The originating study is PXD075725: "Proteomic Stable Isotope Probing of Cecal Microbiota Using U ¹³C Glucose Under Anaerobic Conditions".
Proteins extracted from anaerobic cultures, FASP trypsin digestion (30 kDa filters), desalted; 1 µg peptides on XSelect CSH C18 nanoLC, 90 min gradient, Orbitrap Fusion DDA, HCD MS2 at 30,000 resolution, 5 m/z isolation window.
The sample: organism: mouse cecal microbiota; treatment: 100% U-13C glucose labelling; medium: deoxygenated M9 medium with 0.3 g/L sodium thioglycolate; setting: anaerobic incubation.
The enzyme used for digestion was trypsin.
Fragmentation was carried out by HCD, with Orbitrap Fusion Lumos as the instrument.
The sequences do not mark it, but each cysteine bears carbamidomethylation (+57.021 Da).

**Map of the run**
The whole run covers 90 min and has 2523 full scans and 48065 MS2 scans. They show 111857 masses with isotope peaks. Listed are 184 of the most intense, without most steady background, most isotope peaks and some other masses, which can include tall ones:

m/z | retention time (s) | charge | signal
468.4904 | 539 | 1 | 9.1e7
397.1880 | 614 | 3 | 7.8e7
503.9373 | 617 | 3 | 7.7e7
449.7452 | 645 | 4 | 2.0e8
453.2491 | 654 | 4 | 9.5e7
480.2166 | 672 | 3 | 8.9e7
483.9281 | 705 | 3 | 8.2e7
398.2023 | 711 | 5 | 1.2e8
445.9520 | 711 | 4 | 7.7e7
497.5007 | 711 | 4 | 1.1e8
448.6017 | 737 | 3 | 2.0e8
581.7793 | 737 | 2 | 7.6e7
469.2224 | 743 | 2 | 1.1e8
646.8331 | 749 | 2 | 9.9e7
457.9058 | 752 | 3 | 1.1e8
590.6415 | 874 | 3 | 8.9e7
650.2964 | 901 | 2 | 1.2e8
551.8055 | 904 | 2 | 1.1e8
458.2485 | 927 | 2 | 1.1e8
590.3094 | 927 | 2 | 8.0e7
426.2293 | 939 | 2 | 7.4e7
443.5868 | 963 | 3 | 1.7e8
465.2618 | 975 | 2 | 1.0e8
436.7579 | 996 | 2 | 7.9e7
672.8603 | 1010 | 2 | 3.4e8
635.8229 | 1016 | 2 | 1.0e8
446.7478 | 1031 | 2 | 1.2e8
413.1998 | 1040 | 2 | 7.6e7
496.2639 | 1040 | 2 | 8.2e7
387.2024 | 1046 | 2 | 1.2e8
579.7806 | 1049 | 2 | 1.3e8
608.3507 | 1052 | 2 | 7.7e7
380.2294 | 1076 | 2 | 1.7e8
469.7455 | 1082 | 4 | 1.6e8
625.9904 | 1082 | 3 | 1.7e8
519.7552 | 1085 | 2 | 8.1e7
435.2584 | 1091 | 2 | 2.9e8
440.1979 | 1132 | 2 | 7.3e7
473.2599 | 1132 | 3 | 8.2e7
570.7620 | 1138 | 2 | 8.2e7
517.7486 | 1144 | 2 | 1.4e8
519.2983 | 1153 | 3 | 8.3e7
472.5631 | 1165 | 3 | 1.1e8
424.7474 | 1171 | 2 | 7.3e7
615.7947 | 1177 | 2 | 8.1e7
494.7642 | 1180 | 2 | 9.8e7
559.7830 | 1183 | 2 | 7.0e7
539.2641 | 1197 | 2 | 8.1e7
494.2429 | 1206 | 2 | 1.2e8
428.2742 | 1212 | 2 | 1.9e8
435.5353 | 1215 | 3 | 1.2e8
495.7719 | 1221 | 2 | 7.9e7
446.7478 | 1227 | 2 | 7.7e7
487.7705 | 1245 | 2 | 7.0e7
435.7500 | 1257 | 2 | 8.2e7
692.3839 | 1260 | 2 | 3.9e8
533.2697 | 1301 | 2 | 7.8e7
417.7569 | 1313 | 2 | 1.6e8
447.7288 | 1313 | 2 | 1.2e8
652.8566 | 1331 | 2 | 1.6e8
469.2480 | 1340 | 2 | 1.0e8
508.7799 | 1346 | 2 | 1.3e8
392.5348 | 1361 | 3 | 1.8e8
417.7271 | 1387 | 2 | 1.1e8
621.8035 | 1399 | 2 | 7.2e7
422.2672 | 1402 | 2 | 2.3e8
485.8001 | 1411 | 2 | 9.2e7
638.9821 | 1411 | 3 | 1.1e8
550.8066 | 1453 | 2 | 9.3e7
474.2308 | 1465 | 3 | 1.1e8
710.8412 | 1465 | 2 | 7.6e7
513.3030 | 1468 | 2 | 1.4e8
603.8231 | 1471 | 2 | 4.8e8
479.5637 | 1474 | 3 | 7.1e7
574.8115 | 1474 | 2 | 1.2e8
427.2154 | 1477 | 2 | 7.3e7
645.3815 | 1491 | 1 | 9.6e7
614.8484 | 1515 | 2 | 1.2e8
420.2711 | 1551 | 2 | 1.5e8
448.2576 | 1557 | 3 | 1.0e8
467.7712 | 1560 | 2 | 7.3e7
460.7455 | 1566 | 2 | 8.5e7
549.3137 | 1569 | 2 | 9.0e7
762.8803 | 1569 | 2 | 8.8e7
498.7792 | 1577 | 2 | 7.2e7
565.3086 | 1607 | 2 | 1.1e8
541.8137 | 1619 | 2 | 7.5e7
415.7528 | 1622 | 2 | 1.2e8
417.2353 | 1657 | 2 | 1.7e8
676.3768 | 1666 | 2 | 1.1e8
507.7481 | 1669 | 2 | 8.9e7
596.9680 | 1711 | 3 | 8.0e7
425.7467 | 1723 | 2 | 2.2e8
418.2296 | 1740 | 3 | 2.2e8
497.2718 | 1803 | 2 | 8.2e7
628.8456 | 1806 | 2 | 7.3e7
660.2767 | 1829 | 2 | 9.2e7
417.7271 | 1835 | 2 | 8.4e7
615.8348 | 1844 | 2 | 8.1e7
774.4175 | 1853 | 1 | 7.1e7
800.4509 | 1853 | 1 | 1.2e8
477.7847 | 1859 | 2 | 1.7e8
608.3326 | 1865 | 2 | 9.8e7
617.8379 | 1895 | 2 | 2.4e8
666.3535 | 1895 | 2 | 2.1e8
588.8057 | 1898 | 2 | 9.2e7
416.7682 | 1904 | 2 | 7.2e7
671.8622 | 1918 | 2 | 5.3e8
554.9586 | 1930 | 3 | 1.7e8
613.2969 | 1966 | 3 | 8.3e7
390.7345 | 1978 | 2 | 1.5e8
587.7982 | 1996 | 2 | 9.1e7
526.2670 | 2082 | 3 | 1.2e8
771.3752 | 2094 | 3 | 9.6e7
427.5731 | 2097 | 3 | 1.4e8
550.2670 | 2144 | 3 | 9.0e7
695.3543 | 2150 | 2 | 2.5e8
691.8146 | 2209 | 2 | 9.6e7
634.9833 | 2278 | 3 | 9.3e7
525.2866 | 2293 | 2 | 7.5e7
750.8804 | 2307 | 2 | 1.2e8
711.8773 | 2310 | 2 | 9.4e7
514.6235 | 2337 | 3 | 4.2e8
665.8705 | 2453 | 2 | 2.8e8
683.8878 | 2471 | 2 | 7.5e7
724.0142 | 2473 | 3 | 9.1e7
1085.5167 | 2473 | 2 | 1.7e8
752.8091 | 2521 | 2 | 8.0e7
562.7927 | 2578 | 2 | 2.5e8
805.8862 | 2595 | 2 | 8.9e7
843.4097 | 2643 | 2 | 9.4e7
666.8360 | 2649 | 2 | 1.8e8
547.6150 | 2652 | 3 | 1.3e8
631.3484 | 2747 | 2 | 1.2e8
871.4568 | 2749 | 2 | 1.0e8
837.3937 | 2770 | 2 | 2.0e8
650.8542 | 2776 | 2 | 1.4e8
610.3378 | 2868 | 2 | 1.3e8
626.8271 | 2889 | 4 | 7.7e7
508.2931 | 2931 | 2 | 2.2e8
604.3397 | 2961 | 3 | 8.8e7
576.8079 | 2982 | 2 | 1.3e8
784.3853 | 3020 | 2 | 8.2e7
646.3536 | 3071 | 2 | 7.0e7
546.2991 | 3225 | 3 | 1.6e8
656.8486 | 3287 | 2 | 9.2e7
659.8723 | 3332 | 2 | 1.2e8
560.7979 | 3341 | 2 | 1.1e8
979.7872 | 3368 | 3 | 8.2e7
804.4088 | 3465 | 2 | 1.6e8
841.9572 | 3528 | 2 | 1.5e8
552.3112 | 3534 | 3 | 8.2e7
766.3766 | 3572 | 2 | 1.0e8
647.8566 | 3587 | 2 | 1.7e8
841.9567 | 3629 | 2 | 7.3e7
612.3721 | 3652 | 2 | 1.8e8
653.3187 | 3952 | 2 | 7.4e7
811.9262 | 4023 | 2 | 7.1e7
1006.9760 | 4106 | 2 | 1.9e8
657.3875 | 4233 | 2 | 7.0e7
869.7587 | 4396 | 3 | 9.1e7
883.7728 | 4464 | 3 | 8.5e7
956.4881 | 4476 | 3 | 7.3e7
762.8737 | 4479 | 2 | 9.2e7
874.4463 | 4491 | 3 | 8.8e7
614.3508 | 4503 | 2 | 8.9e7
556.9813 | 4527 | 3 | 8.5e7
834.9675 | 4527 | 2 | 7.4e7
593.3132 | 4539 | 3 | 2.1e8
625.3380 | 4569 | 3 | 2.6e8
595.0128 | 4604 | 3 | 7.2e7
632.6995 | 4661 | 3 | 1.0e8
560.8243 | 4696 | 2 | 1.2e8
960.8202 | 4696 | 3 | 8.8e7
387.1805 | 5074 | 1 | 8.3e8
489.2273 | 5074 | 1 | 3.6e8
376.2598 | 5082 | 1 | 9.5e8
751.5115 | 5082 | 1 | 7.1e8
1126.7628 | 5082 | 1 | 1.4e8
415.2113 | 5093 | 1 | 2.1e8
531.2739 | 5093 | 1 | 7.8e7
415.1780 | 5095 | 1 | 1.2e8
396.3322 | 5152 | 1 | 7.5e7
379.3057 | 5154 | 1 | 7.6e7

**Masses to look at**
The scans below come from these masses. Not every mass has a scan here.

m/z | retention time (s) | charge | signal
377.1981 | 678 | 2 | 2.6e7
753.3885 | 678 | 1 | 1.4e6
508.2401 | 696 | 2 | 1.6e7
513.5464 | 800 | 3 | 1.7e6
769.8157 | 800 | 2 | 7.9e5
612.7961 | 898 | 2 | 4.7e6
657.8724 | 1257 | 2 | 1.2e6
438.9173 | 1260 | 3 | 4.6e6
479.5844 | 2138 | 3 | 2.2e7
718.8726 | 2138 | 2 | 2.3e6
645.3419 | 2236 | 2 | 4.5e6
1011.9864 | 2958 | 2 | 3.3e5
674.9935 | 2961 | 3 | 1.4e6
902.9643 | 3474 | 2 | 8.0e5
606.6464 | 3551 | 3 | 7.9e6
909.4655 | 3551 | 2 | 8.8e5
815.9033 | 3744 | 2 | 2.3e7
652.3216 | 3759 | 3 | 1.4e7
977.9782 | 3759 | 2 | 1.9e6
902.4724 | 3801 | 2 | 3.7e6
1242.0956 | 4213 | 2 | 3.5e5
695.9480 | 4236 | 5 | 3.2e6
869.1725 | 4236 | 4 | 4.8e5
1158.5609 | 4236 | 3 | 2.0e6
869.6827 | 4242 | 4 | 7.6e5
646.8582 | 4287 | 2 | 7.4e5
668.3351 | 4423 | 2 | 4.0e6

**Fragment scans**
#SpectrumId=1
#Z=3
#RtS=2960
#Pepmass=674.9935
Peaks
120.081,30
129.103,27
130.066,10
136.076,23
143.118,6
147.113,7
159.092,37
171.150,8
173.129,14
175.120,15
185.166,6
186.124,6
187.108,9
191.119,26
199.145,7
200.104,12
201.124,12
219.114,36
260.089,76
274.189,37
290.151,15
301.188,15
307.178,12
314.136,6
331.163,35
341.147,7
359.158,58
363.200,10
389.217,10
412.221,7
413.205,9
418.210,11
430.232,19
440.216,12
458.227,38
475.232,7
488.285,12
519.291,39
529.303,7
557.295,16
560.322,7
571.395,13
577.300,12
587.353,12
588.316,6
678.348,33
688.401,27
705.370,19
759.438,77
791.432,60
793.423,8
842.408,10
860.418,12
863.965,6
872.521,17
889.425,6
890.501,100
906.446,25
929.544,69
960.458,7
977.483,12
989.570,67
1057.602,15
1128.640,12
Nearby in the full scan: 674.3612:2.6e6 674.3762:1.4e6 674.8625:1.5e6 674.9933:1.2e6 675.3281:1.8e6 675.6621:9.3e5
Marked peaks: [(175.12, "y1"), (363.20, "y3"), (519.29, "y5"), (705.37, "y6"), (906.45, "y8"), (977.48, "y9"), (860.42, "b7"), (889.43, "y8-NH3"), (960.46, "y9-NH3"), (842.41, "b7-H2O"), (136.08, "Imm-Y"), (159.09, "Imm-W")]
Leading candidate: ENKPEYVWANSWGVSTR
Probability correct: 0.90
Likely interfering peptide: FAAQGIATVVDVR [z=2] - b2 219.11, y2 274.19, b3 290.15, y3 389.22, b4 418.21, b5 475.23, y4 488.29, y5 587.35, b6 588.32, y6 688.40, y7 759.44, y8 872.52, y9 929.54, y10 1057.60, y11 1128.64

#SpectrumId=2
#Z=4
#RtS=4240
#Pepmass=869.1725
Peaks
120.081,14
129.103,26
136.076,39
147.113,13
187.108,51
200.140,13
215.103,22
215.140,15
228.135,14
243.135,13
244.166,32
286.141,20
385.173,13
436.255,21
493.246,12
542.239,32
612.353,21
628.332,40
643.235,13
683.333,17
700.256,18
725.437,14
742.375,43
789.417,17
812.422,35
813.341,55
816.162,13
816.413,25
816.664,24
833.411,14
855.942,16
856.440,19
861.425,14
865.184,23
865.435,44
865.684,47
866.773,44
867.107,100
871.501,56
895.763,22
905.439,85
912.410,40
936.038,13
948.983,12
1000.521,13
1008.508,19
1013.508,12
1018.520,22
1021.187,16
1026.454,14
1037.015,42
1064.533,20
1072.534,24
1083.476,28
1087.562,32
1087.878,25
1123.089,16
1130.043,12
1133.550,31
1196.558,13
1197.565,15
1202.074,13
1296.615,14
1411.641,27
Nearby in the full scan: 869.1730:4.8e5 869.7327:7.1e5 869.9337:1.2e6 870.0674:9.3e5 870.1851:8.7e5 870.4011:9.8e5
Marked peaks: [(147.11, "y1"), (1008.51, "y19++"), (1037.02, "y20++"), (1072.53, "y21++"), (1130.04, "y22++"), (1202.07, "y24++"), (895.76, "y27+++"), (789.42, "b8"), (1000.52, "b10"), (129.10, "y1-H2O"), (187.11, "y2-NH3"), (855.94, "y16-H2O++"), (856.44, "y16-NH3++"), (120.08, "Imm-F"), (136.08, "Imm-Y")]
Leading candidate: IGAFGLTEPNAGSDAGGTETTALDKGDYYLLNGGK
Probability correct: 0.60
Likely interfering peptide: HMDMQGIVNGIDYDIYNPATDPK [z=3] - y2 244.17, y6 628.33, b5 643.24, b6 700.26, y7 742.38, b7 813.34, y8 905.44, b8 912.41, y9 1018.52, b9 1026.45, b10 1083.48, y10 1133.55, b11 1196.56, y11 1296.62, y12 1411.64

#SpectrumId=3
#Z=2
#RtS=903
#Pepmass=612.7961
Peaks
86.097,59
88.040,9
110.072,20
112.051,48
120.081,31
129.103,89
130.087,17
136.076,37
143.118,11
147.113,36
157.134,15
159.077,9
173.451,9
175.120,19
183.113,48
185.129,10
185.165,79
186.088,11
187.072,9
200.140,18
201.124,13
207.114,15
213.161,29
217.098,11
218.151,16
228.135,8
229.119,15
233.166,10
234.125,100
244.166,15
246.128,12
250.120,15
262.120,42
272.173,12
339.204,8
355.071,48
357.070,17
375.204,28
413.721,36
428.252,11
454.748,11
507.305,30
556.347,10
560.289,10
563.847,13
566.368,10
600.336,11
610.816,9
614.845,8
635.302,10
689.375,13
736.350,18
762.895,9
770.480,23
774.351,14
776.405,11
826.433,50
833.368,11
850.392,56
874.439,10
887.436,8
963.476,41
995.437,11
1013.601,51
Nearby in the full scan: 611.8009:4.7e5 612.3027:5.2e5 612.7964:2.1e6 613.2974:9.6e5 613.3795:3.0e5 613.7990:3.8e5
Marked peaks: none made
Leading candidate: no confident match

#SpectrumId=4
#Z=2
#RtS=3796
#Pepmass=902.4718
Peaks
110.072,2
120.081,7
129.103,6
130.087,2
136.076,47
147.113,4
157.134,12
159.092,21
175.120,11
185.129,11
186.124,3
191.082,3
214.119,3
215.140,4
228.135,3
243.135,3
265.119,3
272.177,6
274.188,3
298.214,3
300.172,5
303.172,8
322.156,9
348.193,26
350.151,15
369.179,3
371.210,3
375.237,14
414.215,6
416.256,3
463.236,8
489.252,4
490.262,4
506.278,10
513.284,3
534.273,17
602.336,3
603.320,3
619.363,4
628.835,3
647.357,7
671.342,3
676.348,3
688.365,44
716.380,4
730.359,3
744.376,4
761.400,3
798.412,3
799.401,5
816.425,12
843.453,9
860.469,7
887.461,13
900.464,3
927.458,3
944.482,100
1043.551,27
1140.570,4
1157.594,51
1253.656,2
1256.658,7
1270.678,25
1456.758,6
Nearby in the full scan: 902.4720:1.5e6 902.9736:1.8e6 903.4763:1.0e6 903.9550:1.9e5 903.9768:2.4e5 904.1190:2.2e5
Marked peaks: [(175.12, "y1"), (274.19, "y2"), (375.24, "y3"), (490.26, "y4"), (688.37, "y6"), (816.43, "y7"), (887.46, "y8"), (944.48, "y9"), (1043.55, "y10"), (1157.59, "y11"), (1270.68, "y12"), (1456.76, "y13"), (185.13, "b2"), (348.19, "b3"), (534.27, "b4"), (647.36, "b5"), (761.40, "b6"), (860.47, "b7"), (671.34, "y6-NH3"), (798.41, "y7-H2O"), (799.40, "y7-NH3"), (927.46, "y9-NH3"), (1140.57, "y11-NH3"), (1253.66, "y12-NH3"), (744.38, "b6-NH3"), (900.46, "b8-NH3"), (157.13, "a2"), (506.28, "a4"), (619.36, "a5"), (186.12, "int NV-CO"), (214.12, "int NV"), (228.14, "int LN"), (272.18, "int WL-CO"), (300.17, "int WL"), (322.16, "int YW-CO"), (350.15, "int YW"), (414.22, "int WLN"), (463.24, "int LYW"), (513.28, "int WLNV"), (136.08, "Imm-Y"), (159.09, "Imm-W")]
Leading candidate: ALYWLNVGAQPTDTVR
Probability correct: 0.99

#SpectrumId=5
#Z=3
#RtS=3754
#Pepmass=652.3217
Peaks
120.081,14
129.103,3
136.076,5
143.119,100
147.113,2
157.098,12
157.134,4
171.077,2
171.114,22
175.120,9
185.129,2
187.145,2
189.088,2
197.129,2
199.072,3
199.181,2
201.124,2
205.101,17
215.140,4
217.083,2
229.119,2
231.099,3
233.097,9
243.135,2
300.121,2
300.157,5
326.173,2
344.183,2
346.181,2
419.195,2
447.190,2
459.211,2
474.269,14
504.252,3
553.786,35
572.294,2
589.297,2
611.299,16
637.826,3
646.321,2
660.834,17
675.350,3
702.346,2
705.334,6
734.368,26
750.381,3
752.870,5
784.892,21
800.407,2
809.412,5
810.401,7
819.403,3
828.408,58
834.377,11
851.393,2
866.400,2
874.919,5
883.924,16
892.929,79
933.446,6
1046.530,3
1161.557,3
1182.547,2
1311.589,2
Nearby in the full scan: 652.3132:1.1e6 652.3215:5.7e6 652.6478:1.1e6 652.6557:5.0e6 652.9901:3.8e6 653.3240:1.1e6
Marked peaks: [(175.12, "y1"), (474.27, "y4"), (589.30, "y5"), (851.39, "y7"), (504.25, "y8++"), (553.79, "y9++"), (611.30, "y10++"), (660.83, "y11++"), (784.89, "y13++"), (828.41, "y14++"), (892.93, "y15++"), (171.11, "b2"), (300.16, "b3"), (819.40, "y14-H2O++"), (883.92, "y15-H2O++"), (143.12, "a2"), (646.32, "precursor-H2O+++"), (171.08, "int ST-H2O"), (189.09, "int ST"), (199.07, "int ES-H2O"), (201.12, "int VE-CO"), (215.14, "int IE-CO"), (217.08, "int ES"), (229.12, "int VE"), (243.14, "int IE"), (120.08, "Imm-F")]
Leading candidate: GIESTFVDVRDFDAVER
Probability correct: 0.99

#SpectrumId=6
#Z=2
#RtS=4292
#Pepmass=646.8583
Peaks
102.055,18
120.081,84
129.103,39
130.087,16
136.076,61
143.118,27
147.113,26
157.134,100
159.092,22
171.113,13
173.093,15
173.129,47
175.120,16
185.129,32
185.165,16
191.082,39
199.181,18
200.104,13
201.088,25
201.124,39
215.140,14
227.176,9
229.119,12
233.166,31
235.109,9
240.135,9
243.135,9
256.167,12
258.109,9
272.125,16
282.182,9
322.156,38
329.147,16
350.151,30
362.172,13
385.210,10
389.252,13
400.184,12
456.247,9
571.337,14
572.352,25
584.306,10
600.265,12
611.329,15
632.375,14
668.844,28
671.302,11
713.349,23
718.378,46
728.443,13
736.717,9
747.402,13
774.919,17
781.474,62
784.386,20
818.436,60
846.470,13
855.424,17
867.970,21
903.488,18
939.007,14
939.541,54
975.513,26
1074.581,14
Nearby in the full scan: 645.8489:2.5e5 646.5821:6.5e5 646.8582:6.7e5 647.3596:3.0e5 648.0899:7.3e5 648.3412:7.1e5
Marked peaks: [(147.11, "y1"), (201.12, "b2"), (129.10, "y1-H2O"), (130.09, "y1-NH3"), (1074.58, "y9-H2O"), (173.13, "a2"), (102.06, "Imm-E"), (136.08, "Imm-Y")]
Leading candidate: LSLEQIVEYAK
Probability correct: 0.60

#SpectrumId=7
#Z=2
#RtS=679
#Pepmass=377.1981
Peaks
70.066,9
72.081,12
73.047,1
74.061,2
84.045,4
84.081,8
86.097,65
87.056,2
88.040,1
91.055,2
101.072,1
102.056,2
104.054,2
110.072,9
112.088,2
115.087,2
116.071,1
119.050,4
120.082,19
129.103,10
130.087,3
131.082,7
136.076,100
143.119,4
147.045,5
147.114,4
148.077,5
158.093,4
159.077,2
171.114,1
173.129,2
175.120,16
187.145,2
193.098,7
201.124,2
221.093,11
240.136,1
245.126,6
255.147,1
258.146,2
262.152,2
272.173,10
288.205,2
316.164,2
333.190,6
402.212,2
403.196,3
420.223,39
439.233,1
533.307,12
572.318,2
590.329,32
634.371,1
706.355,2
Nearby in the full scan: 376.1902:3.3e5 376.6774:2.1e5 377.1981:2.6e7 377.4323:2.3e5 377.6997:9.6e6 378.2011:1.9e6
Marked peaks: [(175.12, "y1"), (262.15, "y2"), (333.19, "y3"), (420.22, "y4"), (533.31, "y5"), (590.33, "y6"), (221.09, "b2"), (158.09, "y1-NH3"), (245.13, "y2-NH3"), (402.21, "y4-H2O"), (572.32, "y6-H2O"), (316.16, "b3-H2O"), (403.20, "b4-H2O"), (193.10, "a2"), (131.08, "int SA-CO"), (143.12, "int GI-CO"), (159.08, "int SA"), (171.11, "int GI"), (173.13, "int IS-CO"), (201.12, "int IS"), (240.14, "int GIS-H2O"), (258.15, "int GIS"), (86.10, "Imm-L/I"), (112.09, "Imm-R-NH3"), (136.08, "Imm-Y")]
Leading candidate: YGISASR
Probability correct: 0.98

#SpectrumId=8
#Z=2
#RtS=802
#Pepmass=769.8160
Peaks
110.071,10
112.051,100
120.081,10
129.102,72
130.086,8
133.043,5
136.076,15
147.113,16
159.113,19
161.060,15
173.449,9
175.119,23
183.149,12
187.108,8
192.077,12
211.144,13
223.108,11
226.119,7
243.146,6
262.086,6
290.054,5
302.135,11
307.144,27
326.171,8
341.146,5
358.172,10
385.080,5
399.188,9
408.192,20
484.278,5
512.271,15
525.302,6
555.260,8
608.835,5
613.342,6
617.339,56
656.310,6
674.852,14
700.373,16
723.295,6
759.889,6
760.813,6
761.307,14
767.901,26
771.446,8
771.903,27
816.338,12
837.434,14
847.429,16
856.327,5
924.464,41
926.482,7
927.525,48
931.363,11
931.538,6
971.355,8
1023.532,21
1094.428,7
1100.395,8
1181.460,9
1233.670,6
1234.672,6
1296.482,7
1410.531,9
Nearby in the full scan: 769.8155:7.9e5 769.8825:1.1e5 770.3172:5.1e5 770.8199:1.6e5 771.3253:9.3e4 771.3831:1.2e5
Marked peaks: [(147.11, "y1"), (307.14, "y2"), (408.19, "y3"), (555.26, "y4"), (656.31, "y5"), (816.34, "y6"), (931.36, "y7"), (1094.43, "y8"), (1181.46, "y9"), (1296.48, "y10"), (1410.53, "y11"), (243.15, "b2"), (358.17, "b3"), (723.30, "b6"), (129.10, "y1-H2O"), (130.09, "y1-NH3"), (226.12, "b2-NH3"), (341.15, "b3-NH3"), (760.81, "precursor-H2O++"), (761.31, "precursor-NH3++"), (120.08, "Imm-F"), (133.04, "Imm-C(cam)"), (136.08, "Imm-Y")]
Leading candidate: KNDSYDCTFTCK
Probability correct: 0.99

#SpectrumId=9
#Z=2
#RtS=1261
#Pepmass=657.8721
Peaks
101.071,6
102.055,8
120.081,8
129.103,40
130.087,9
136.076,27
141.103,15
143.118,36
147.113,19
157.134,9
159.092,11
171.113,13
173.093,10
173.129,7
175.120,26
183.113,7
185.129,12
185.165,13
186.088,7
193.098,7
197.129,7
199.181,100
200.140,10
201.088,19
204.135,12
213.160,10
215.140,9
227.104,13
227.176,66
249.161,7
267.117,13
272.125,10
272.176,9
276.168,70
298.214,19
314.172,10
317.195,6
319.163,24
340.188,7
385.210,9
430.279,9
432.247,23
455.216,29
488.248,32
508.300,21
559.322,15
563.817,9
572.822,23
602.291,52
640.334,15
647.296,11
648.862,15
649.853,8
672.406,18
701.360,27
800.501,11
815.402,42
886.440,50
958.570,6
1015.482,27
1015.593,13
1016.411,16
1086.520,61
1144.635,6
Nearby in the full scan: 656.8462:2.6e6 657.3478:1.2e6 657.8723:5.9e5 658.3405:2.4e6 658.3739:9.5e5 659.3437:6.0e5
Marked peaks: [(175.12, "y1"), (317.20, "y3"), (430.28, "y4"), (559.32, "y5"), (672.41, "y6"), (800.50, "y7"), (958.57, "y9"), (1015.59, "y10"), (508.30, "y10++"), (1144.64, "y11"), (572.82, "y11++"), (171.11, "b2"), (563.82, "y11-H2O++"), (143.12, "a2"), (102.06, "Imm-E")]
Leading candidate: GLEGGTKIEIAAR
Probability correct: 0.99

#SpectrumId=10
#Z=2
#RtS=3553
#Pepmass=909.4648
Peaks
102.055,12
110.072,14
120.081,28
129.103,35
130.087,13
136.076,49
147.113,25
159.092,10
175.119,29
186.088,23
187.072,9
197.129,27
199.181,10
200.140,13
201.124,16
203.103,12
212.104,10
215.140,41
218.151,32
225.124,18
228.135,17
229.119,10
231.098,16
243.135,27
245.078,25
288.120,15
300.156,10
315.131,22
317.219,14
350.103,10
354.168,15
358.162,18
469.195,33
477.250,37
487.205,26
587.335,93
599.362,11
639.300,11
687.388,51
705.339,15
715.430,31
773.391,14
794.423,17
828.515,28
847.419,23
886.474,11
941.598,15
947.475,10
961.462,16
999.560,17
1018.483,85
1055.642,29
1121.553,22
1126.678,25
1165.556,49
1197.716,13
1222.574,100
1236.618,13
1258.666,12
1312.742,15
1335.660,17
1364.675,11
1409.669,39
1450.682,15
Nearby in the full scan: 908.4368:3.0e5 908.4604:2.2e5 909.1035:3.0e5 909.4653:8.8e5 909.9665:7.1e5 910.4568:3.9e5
Marked peaks: [(175.12, "y1"), (587.34, "y5"), (715.43, "y6"), (828.52, "y7"), (941.60, "y8"), (1055.64, "y9"), (1126.68, "y10"), (1197.72, "y11"), (599.36, "y11++"), (1312.74, "y12"), (794.42, "y15++"), (231.10, "b2"), (288.12, "b3"), (203.10, "a2"), (102.06, "Imm-E")]
Leading candidate: TEGSMDAANLLKPMLAR
Probability correct: 0.99

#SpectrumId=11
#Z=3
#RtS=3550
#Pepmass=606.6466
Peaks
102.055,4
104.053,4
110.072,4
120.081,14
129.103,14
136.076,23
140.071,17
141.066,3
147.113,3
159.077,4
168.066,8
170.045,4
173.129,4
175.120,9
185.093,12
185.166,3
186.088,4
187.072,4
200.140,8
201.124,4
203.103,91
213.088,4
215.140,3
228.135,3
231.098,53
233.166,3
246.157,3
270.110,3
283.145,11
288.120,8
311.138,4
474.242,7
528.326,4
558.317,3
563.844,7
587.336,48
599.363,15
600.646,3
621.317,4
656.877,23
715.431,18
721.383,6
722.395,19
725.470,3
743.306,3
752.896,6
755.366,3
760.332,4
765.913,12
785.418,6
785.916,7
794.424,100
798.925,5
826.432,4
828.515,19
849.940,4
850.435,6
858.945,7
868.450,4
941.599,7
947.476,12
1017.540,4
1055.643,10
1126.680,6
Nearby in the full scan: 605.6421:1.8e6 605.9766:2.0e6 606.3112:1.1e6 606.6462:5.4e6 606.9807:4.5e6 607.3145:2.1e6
The same neutral mass as scan 10, at another charge and at about the same time. The peaks in common include scan 10's y5, y6, y7, y8, y9, y10, y11++ and y15++.
Marked peaks: [(175.12, "y1"), (246.16, "y2"), (587.34, "y5"), (715.43, "y6"), (828.52, "y7"), (941.60, "y8"), (1055.64, "y9"), (528.33, "y9++"), (1126.68, "y10"), (563.84, "y10++"), (599.36, "y11++"), (656.88, "y12++"), (722.40, "y13++"), (765.91, "y14++"), (794.42, "y15++"), (858.95, "y16++"), (231.10, "b2"), (288.12, "b3"), (785.42, "y15-H2O++"), (785.92, "y15-NH3++"), (849.94, "y16-H2O++"), (850.44, "y16-NH3++"), (213.09, "b2-H2O"), (270.11, "b3-H2O"), (203.10, "a2"), (600.65, "precursor-H2O+++"), (159.08, "int EG-CO"), (186.09, "int AN"), (187.07, "int EG"), (200.14, "int NL-CO"), (228.14, "int NL"), (102.06, "Imm-E"), (104.05, "Imm-M")]
Leading candidate: TEGSMDAANLLKPMLAR
Probability correct: 0.99
Likely interfering peptide: YFGLHHLPEGGWVFR [z=3] - b2 311.14, y6 721.38, b6 755.37, b7 868.45, y8 947.48

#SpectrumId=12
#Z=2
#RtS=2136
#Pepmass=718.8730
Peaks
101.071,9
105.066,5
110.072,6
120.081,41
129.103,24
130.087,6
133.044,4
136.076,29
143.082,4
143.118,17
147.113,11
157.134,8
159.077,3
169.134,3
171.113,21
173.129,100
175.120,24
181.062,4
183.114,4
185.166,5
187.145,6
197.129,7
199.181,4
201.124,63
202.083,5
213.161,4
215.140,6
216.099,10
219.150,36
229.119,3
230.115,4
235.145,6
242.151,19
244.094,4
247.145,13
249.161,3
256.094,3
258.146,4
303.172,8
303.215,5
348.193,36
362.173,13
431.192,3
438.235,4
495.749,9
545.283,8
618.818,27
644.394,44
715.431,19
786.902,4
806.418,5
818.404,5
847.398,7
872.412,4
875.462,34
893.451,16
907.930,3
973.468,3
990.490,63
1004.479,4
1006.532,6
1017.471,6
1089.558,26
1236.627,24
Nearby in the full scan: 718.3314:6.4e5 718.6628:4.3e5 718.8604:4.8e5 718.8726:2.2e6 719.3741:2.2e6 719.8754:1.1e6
Marked peaks: [(175.12, "y1"), (303.22, "y2"), (644.39, "y5"), (715.43, "y6"), (875.46, "y7"), (438.24, "y7++"), (990.49, "y8"), (495.75, "y8++"), (1089.56, "y9"), (545.28, "y9++"), (1236.63, "y10"), (618.82, "y10++"), (201.12, "b2"), (348.19, "b3"), (973.47, "y8-NH3"), (183.11, "b2-H2O"), (173.13, "a2"), (219.15, "int VF-CO"), (247.15, "int VF"), (362.17, "int FVD"), (120.08, "Imm-F"), (133.04, "Imm-C(cam)")]
Leading candidate: TVFVDCAPMLKR
Probability correct: 0.99

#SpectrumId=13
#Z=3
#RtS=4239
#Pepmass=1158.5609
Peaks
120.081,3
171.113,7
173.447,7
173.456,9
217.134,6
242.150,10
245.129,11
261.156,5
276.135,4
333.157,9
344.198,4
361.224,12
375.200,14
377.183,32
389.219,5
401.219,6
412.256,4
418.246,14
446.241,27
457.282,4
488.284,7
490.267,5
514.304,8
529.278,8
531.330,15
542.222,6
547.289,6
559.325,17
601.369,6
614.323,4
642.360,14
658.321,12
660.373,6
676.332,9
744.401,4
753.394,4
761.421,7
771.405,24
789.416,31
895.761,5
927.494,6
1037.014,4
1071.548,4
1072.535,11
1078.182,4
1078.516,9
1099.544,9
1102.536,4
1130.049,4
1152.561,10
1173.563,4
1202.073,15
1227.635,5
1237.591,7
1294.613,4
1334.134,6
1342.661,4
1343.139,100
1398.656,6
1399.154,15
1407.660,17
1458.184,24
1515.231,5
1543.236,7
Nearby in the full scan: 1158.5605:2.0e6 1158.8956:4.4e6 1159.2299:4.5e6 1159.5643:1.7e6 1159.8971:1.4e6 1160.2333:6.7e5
Marked peaks: [(261.16, "y3"), (375.20, "y4"), (488.28, "y5"), (601.37, "y6"), (927.49, "y8"), (1099.54, "y10"), (1227.64, "y11"), (614.32, "y11++"), (1342.66, "y12"), (1037.01, "y20++"), (1072.54, "y21++"), (1130.05, "y22++"), (1173.56, "y23++"), (1202.07, "y24++"), (1237.59, "y25++"), (1294.61, "y26++"), (1343.14, "y27++"), (1407.66, "y28++"), (1458.18, "y29++"), (1543.24, "y31++"), (1078.18, "y32+++"), (171.11, "b2"), (242.15, "b3"), (389.22, "b4"), (446.24, "b5"), (559.33, "b6"), (660.37, "b7"), (789.42, "b8"), (1071.55, "b11"), (1334.13, "y27-H2O++"), (1398.66, "y28-H2O++"), (1399.15, "y28-NH3++"), (642.36, "b7-H2O"), (771.41, "b8-H2O"), (361.22, "a4"), (418.25, "a5"), (531.33, "a6"), (761.42, "a8"), (1152.56, "precursor-H2O+++"), (276.14, "int GAF"), (333.16, "int GAFG"), (542.22, "int PNAGSD"), (120.08, "Imm-F"), (1078.52, "y32+++ M+1")]
Leading candidate: IGAFGLTEPNAGSDAGGTETTALDKGDYYLLNGGK
Probability correct: 0.99

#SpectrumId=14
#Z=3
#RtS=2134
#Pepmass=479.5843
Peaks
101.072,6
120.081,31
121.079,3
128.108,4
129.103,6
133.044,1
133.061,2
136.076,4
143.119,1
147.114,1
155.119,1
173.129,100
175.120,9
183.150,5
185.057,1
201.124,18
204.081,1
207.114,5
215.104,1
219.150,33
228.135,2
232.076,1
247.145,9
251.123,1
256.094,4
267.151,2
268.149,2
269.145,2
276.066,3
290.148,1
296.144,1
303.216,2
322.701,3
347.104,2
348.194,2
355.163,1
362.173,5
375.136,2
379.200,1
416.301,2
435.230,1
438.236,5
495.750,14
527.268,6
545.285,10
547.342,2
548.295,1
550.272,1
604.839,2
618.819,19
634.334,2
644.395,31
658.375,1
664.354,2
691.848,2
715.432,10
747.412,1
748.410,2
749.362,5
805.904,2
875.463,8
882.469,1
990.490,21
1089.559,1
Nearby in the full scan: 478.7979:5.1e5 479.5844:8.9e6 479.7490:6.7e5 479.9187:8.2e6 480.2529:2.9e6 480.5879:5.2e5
Same neutral mass as scan 12, in a different charge state and at about the same time. Recurring here: scan 12's y6, y7, y7++, y8, y8++, y9, y9++ and y10++.
Marked peaks: [(175.12, "y1"), (303.22, "y2"), (416.30, "y3"), (547.34, "y4"), (644.40, "y5"), (322.70, "y5++"), (715.43, "y6"), (875.46, "y7"), (438.24, "y7++"), (990.49, "y8"), (495.75, "y8++"), (1089.56, "y9"), (545.29, "y9++"), (618.82, "y10++"), (201.12, "b2"), (348.19, "b3"), (173.13, "a2"), (204.08, "int CA-CO"), (215.10, "int VD"), (219.15, "int VF-CO"), (232.08, "int CA"), (247.15, "int VF"), (276.07, "int DC"), (347.10, "int DCA"), (362.17, "int FVD"), (375.14, "int VDC"), (120.08, "Imm-F"), (133.04, "Imm-C(cam)")]
Leading candidate: TVFVDCAPMLKR
Probability correct: 0.99

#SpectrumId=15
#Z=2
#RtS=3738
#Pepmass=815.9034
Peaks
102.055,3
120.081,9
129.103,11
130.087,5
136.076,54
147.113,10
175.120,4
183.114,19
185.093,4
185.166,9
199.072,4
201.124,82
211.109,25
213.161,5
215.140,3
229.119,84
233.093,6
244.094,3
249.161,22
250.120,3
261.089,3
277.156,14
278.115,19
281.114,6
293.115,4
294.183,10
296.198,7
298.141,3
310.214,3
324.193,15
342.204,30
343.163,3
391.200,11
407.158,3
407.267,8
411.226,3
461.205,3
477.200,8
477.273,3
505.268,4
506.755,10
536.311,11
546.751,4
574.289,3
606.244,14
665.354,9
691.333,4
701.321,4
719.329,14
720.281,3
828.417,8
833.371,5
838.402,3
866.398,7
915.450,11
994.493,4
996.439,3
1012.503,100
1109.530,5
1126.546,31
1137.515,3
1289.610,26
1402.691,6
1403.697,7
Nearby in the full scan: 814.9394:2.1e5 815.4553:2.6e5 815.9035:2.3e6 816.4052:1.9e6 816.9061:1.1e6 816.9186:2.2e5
Marked peaks: [(147.11, "y1"), (294.18, "y2"), (407.27, "y3"), (536.31, "y4"), (665.35, "y5"), (828.42, "y6"), (915.45, "y7"), (1012.50, "y8"), (506.76, "y8++"), (1126.55, "y9"), (1289.61, "y10"), (1402.69, "y11"), (229.12, "b2"), (342.20, "b3"), (505.27, "b4"), (129.10, "y1-H2O"), (130.09, "y1-NH3"), (277.16, "y2-NH3"), (994.49, "y8-H2O"), (1109.53, "y9-NH3"), (211.11, "b2-H2O"), (324.19, "b3-H2O"), (102.06, "a1"), (201.12, "a2"), (477.27, "a4"), (185.09, "int PS"), (185.17, "int VI-CO"), (213.16, "int VI"), (250.12, "int YN-CO"), (278.12, "int YN"), (293.12, "int YE"), (391.20, "int IYN"), (477.20, "int PSYE"), (606.24, "int PSYEE"), (719.33, "int PSYEEL"), (120.08, "Imm-F"), (136.08, "Imm-Y"), (1403.70, "y11 M+1")]
Leading candidate: EVIYNPSYEELFK
Probability correct: 0.99

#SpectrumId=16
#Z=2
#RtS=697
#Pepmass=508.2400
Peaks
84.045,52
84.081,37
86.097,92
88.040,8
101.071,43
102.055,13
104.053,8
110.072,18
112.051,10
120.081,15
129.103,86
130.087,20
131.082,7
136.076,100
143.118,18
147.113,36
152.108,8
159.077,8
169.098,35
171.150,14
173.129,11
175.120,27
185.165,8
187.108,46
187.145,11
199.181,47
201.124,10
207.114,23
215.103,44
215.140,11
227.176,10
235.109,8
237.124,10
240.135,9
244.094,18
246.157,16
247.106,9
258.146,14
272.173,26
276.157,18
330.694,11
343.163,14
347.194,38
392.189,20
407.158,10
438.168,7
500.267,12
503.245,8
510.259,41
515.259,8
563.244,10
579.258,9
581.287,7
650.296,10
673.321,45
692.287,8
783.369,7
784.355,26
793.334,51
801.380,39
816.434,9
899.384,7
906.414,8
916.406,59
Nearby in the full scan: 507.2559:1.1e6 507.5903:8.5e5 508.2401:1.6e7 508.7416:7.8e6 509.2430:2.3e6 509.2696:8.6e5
Marked peaks: [(147.11, "y1"), (276.16, "y2"), (347.19, "y3"), (510.26, "y4"), (673.32, "y5"), (801.38, "y6"), (916.41, "y7"), (215.10, "b2"), (343.16, "b3"), (129.10, "y1-H2O"), (130.09, "y1-NH3"), (258.15, "y2-H2O"), (783.37, "y6-H2O"), (784.36, "y6-NH3"), (392.19, "y6-H2O++"), (899.38, "y7-NH3"), (187.11, "a2"), (407.16, "int DQY"), (84.05, "Imm-E-H2O"), (84.08, "Imm-K-NH3"), (88.04, "Imm-D"), (101.07, "Imm-Q"), (102.06, "Imm-E"), (136.08, "Imm-Y")]
Leading candidate: VDQYYAEK
Probability correct: 0.99

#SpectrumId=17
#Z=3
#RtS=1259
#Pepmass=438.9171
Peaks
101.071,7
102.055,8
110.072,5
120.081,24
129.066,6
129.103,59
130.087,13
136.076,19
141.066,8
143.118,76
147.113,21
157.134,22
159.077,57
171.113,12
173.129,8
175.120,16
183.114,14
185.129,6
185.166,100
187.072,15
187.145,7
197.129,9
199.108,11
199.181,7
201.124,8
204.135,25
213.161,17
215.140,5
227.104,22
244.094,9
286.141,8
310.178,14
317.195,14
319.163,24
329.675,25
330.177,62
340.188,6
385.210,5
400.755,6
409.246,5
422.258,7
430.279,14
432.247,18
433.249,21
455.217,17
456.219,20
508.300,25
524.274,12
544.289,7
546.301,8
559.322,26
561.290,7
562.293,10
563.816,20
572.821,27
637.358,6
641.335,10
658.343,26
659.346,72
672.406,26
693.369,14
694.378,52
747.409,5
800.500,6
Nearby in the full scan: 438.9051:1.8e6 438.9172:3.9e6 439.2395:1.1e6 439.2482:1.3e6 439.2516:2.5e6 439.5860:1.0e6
Same neutral mass as scan 9, at another charge and at about the same time. The peaks in common include scan 9's y1, y3, y4, y5, y6, y7, y10++ and y11++.
Marked peaks: [(175.12, "y1"), (317.20, "y3"), (430.28, "y4"), (559.32, "y5"), (672.41, "y6"), (800.50, "y7"), (400.76, "y7++"), (508.30, "y10++"), (572.82, "y11++"), (171.11, "b2"), (563.82, "y11-H2O++"), (143.12, "a2"), (244.09, "int EGG"), (385.21, "int EIAA"), (102.06, "Imm-E")]
Leading candidate: GLEGGTKIEIAAR
Probability correct: 0.99

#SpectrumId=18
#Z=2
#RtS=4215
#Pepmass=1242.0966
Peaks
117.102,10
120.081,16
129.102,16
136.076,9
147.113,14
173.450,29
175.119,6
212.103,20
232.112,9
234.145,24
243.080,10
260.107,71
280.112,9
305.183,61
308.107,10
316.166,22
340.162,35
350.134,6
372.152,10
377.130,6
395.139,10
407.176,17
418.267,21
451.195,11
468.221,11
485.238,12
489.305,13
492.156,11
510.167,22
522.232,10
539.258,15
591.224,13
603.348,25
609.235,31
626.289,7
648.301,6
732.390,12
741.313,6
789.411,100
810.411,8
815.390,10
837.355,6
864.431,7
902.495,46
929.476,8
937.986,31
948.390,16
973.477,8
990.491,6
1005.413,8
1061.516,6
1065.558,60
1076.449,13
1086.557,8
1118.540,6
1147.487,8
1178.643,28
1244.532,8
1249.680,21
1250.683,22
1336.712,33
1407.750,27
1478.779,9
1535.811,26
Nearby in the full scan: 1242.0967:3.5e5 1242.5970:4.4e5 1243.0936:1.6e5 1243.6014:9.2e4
Marked peaks: none made
Leading candidate: unidentified

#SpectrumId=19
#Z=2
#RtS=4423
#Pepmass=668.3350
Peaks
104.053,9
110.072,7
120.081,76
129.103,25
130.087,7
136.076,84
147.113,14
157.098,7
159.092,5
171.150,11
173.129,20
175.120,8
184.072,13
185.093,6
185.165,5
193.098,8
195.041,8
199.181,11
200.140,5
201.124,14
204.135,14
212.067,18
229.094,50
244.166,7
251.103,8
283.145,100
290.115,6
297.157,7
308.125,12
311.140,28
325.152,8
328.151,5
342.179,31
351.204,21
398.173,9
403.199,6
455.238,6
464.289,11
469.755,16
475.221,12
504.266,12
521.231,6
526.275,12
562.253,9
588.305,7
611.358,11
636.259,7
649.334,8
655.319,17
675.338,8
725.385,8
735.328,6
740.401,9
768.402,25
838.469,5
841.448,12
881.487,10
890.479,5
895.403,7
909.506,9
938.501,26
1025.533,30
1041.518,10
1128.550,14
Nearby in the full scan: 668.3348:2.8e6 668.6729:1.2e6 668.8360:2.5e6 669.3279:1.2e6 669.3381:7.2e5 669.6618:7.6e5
Marked peaks: [(147.11, "y1"), (204.14, "y2"), (351.20, "y3"), (464.29, "y4"), (611.36, "y5"), (740.40, "y6"), (841.45, "y7"), (938.50, "y8"), (469.76, "y8++"), (1025.53, "y9"), (311.14, "b2"), (398.17, "b3"), (129.10, "y1-H2O"), (130.09, "y1-NH3"), (504.27, "y9-H2O++"), (283.15, "a2"), (157.10, "int SP-CO"), (185.09, "int SP"), (251.10, "int YS"), (328.15, "int PTE"), (475.22, "int PTEF"), (588.31, "int PTEFI"), (120.08, "Imm-F"), (136.08, "Imm-Y")]
Leading candidate: FYSPTEFIFGK
Probability correct: 0.99

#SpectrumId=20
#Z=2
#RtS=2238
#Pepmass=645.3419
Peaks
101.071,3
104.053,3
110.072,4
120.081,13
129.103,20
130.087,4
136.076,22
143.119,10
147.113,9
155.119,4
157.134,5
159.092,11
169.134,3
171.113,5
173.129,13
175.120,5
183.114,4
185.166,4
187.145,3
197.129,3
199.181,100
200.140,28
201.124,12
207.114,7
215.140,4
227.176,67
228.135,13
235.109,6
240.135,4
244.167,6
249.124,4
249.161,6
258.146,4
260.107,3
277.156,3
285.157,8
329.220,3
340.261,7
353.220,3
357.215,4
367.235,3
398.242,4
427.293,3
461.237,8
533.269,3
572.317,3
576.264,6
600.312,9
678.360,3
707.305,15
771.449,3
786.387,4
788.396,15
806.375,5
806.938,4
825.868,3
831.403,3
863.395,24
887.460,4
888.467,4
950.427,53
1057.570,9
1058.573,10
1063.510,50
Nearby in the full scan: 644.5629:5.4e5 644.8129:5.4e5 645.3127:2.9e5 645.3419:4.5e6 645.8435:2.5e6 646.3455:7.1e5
Marked peaks: [(147.11, "y1"), (461.24, "y4"), (576.26, "y5"), (707.31, "y6"), (806.38, "y7"), (863.40, "y8"), (950.43, "y9"), (1063.51, "y10"), (227.18, "b2"), (340.26, "b3"), (427.29, "b4"), (129.10, "y1-H2O"), (130.09, "y1-NH3"), (258.15, "y2-H2O"), (199.18, "a2"), (173.13, "int IS-CO"), (183.11, "int IS-H2O"), (201.12, "int IS"), (357.22, "int ISGV"), (104.05, "Imm-M")]
Leading candidate: IIISGVMDNAEK
Probability correct: 0.99

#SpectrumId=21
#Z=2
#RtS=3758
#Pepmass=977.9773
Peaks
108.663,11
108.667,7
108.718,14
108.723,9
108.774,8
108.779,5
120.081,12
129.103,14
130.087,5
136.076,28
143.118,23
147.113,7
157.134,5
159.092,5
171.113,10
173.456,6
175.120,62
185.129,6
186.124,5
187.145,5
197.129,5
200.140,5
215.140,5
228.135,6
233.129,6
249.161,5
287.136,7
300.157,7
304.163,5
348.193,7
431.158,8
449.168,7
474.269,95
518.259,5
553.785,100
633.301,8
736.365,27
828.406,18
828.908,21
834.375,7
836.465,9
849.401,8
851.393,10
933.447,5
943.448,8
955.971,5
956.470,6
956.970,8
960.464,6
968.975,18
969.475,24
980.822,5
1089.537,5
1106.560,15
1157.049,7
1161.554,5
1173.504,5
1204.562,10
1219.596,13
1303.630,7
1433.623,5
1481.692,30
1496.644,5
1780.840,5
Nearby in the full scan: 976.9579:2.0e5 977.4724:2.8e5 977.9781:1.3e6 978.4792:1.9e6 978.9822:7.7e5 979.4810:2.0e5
The same neutral mass as scan 5, in a different charge state and at about the same time. The peaks in common include scan 5's b2, b3, y1, y4, y7, y9++ and y14++.
Marked peaks: [(175.12, "y1"), (304.16, "y2"), (474.27, "y4"), (736.37, "y6"), (851.39, "y7"), (1106.56, "y9"), (553.79, "y9++"), (828.41, "y14++"), (171.11, "b2"), (300.16, "b3"), (849.40, "b8"), (1219.60, "b11"), (1481.69, "b13"), (1780.84, "b16"), (287.14, "y2-NH3"), (1089.54, "y9-NH3"), (1204.56, "y10-NH3"), (1303.63, "y11-NH3"), (143.12, "a2"), (968.98, "precursor-H2O++"), (969.48, "precursor-NH3++"), (348.19, "int TFV"), (449.17, "int DFDA"), (120.08, "Imm-F"), (828.91, "y14++ M+1")]
Leading candidate: GIESTFVDVRDFDAVER
Probability correct: 0.99

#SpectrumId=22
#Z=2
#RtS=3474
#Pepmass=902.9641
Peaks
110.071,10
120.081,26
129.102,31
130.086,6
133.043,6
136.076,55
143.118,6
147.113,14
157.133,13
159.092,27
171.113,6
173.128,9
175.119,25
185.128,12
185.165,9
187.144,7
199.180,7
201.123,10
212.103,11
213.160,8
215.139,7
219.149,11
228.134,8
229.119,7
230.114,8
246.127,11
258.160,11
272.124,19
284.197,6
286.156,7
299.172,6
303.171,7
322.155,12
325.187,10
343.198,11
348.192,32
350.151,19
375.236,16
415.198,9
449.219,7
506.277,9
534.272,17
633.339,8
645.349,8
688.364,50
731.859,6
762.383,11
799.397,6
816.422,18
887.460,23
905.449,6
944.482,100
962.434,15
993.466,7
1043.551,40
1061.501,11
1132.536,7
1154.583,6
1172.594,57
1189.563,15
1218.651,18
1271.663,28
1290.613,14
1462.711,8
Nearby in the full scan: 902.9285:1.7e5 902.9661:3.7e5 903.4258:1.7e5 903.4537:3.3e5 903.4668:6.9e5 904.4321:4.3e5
Relative to scan 4, the neutral mass is about 0.98 Da heavier. The peaks in common include that scan's b4, y1, y3, y6, y7, y8, y9 and y10. Shifted by that mass: scan 4's b6 to 762.38, y12 to 1271.66.
Marked peaks: [(175.12, "y1"), (375.24, "y3"), (688.36, "y6"), (816.42, "y7"), (887.46, "y8"), (944.48, "y9"), (1043.55, "y10"), (1271.66, "y12"), (185.13, "b2"), (348.19, "b3"), (534.27, "b4"), (762.38, "b6"), (799.40, "y7-NH3"), (157.13, "a2"), (506.28, "a4"), (173.13, "int TV-CO"), (201.12, "int TV"), (228.13, "int VGA"), (229.12, "int LN(+0.98)"), (272.12, "int N(+0.98)VG"), (322.16, "int YW-CO"), (350.15, "int YW"), (415.20, "int WLN(+0.98)"), (136.08, "Imm-Y"), (159.09, "Imm-W")]
Leading candidate: ALYWLN(+0.98)VGAQPTDTVR
Probability correct: 0.98

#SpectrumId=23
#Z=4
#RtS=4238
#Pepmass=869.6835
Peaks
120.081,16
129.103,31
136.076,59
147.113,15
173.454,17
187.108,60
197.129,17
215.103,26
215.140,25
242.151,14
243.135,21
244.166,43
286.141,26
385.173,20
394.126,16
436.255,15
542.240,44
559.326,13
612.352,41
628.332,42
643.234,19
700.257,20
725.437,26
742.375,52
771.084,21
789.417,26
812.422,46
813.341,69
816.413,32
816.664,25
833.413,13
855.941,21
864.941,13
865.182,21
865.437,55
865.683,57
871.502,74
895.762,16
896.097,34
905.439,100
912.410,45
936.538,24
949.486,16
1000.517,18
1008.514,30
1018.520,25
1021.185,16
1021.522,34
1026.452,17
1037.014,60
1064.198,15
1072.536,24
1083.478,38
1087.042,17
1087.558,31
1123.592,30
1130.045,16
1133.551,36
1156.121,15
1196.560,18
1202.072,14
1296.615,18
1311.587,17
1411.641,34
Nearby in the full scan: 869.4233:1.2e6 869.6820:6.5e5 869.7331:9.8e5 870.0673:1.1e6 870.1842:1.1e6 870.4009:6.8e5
Marked peaks: [(147.11, "y1"), (864.94, "y16++"), (1037.01, "y20++"), (1072.54, "y21++"), (1130.05, "y22++"), (1202.07, "y24++"), (895.76, "y27+++"), (242.15, "b3"), (559.33, "b6"), (789.42, "b8"), (1000.52, "b10"), (129.10, "y1-H2O"), (187.11, "y2-NH3"), (855.94, "y16-H2O++"), (120.08, "Imm-F"), (136.08, "Imm-Y"), (865.44, "y16++ M+1"), (896.10, "y27+++ M+1")]
Leading candidate: IGAFGLTEPNAGSDAGGTETTALDKGDYYLLNGGK via the M+2 peak
Probability correct: 0.90

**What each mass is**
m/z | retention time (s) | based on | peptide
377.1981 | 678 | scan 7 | YGISASR
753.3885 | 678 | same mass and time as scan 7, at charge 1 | YGISASR
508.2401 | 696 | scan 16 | VDQYYAEK
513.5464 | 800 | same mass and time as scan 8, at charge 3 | KNDSYDCTFTCK
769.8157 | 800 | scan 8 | KNDSYDCTFTCK
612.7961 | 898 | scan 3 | no label
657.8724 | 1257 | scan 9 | GLEGGTKIEIAAR
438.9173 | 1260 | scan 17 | GLEGGTKIEIAAR
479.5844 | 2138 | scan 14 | TVFVDCAPMLKR
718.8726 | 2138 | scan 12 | TVFVDCAPMLKR
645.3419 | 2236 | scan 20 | IIISGVMDNAEK
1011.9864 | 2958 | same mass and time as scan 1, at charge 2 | ENKPEYVWANSWGVSTR
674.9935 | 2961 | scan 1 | ENKPEYVWANSWGVSTR
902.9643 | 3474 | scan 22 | ALYWLN(+0.98)VGAQPTDTVR
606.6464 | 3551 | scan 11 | TEGSMDAANLLKPMLAR
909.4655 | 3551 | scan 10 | TEGSMDAANLLKPMLAR
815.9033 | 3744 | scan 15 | EVIYNPSYEELFK
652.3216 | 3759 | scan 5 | GIESTFVDVRDFDAVER
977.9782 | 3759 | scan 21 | GIESTFVDVRDFDAVER
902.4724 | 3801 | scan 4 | ALYWLNVGAQPTDTVR
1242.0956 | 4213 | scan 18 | no label
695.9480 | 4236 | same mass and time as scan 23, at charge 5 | IGAFGLTEPNAGSDAGGTETTALDKGDYYLLNGGK via the M+2 peak
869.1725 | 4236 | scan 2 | IGAFGLTEPNAGSDAGGTETTALDKGDYYLLNGGK (uncertain)
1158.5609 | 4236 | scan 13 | IGAFGLTEPNAGSDAGGTETTALDKGDYYLLNGGK
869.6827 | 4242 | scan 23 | IGAFGLTEPNAGSDAGGTETTALDKGDYYLLNGGK via the M+2 peak
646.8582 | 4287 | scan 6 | LSLEQIVEYAK (uncertain)
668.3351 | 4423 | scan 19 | FYSPTEFIFGK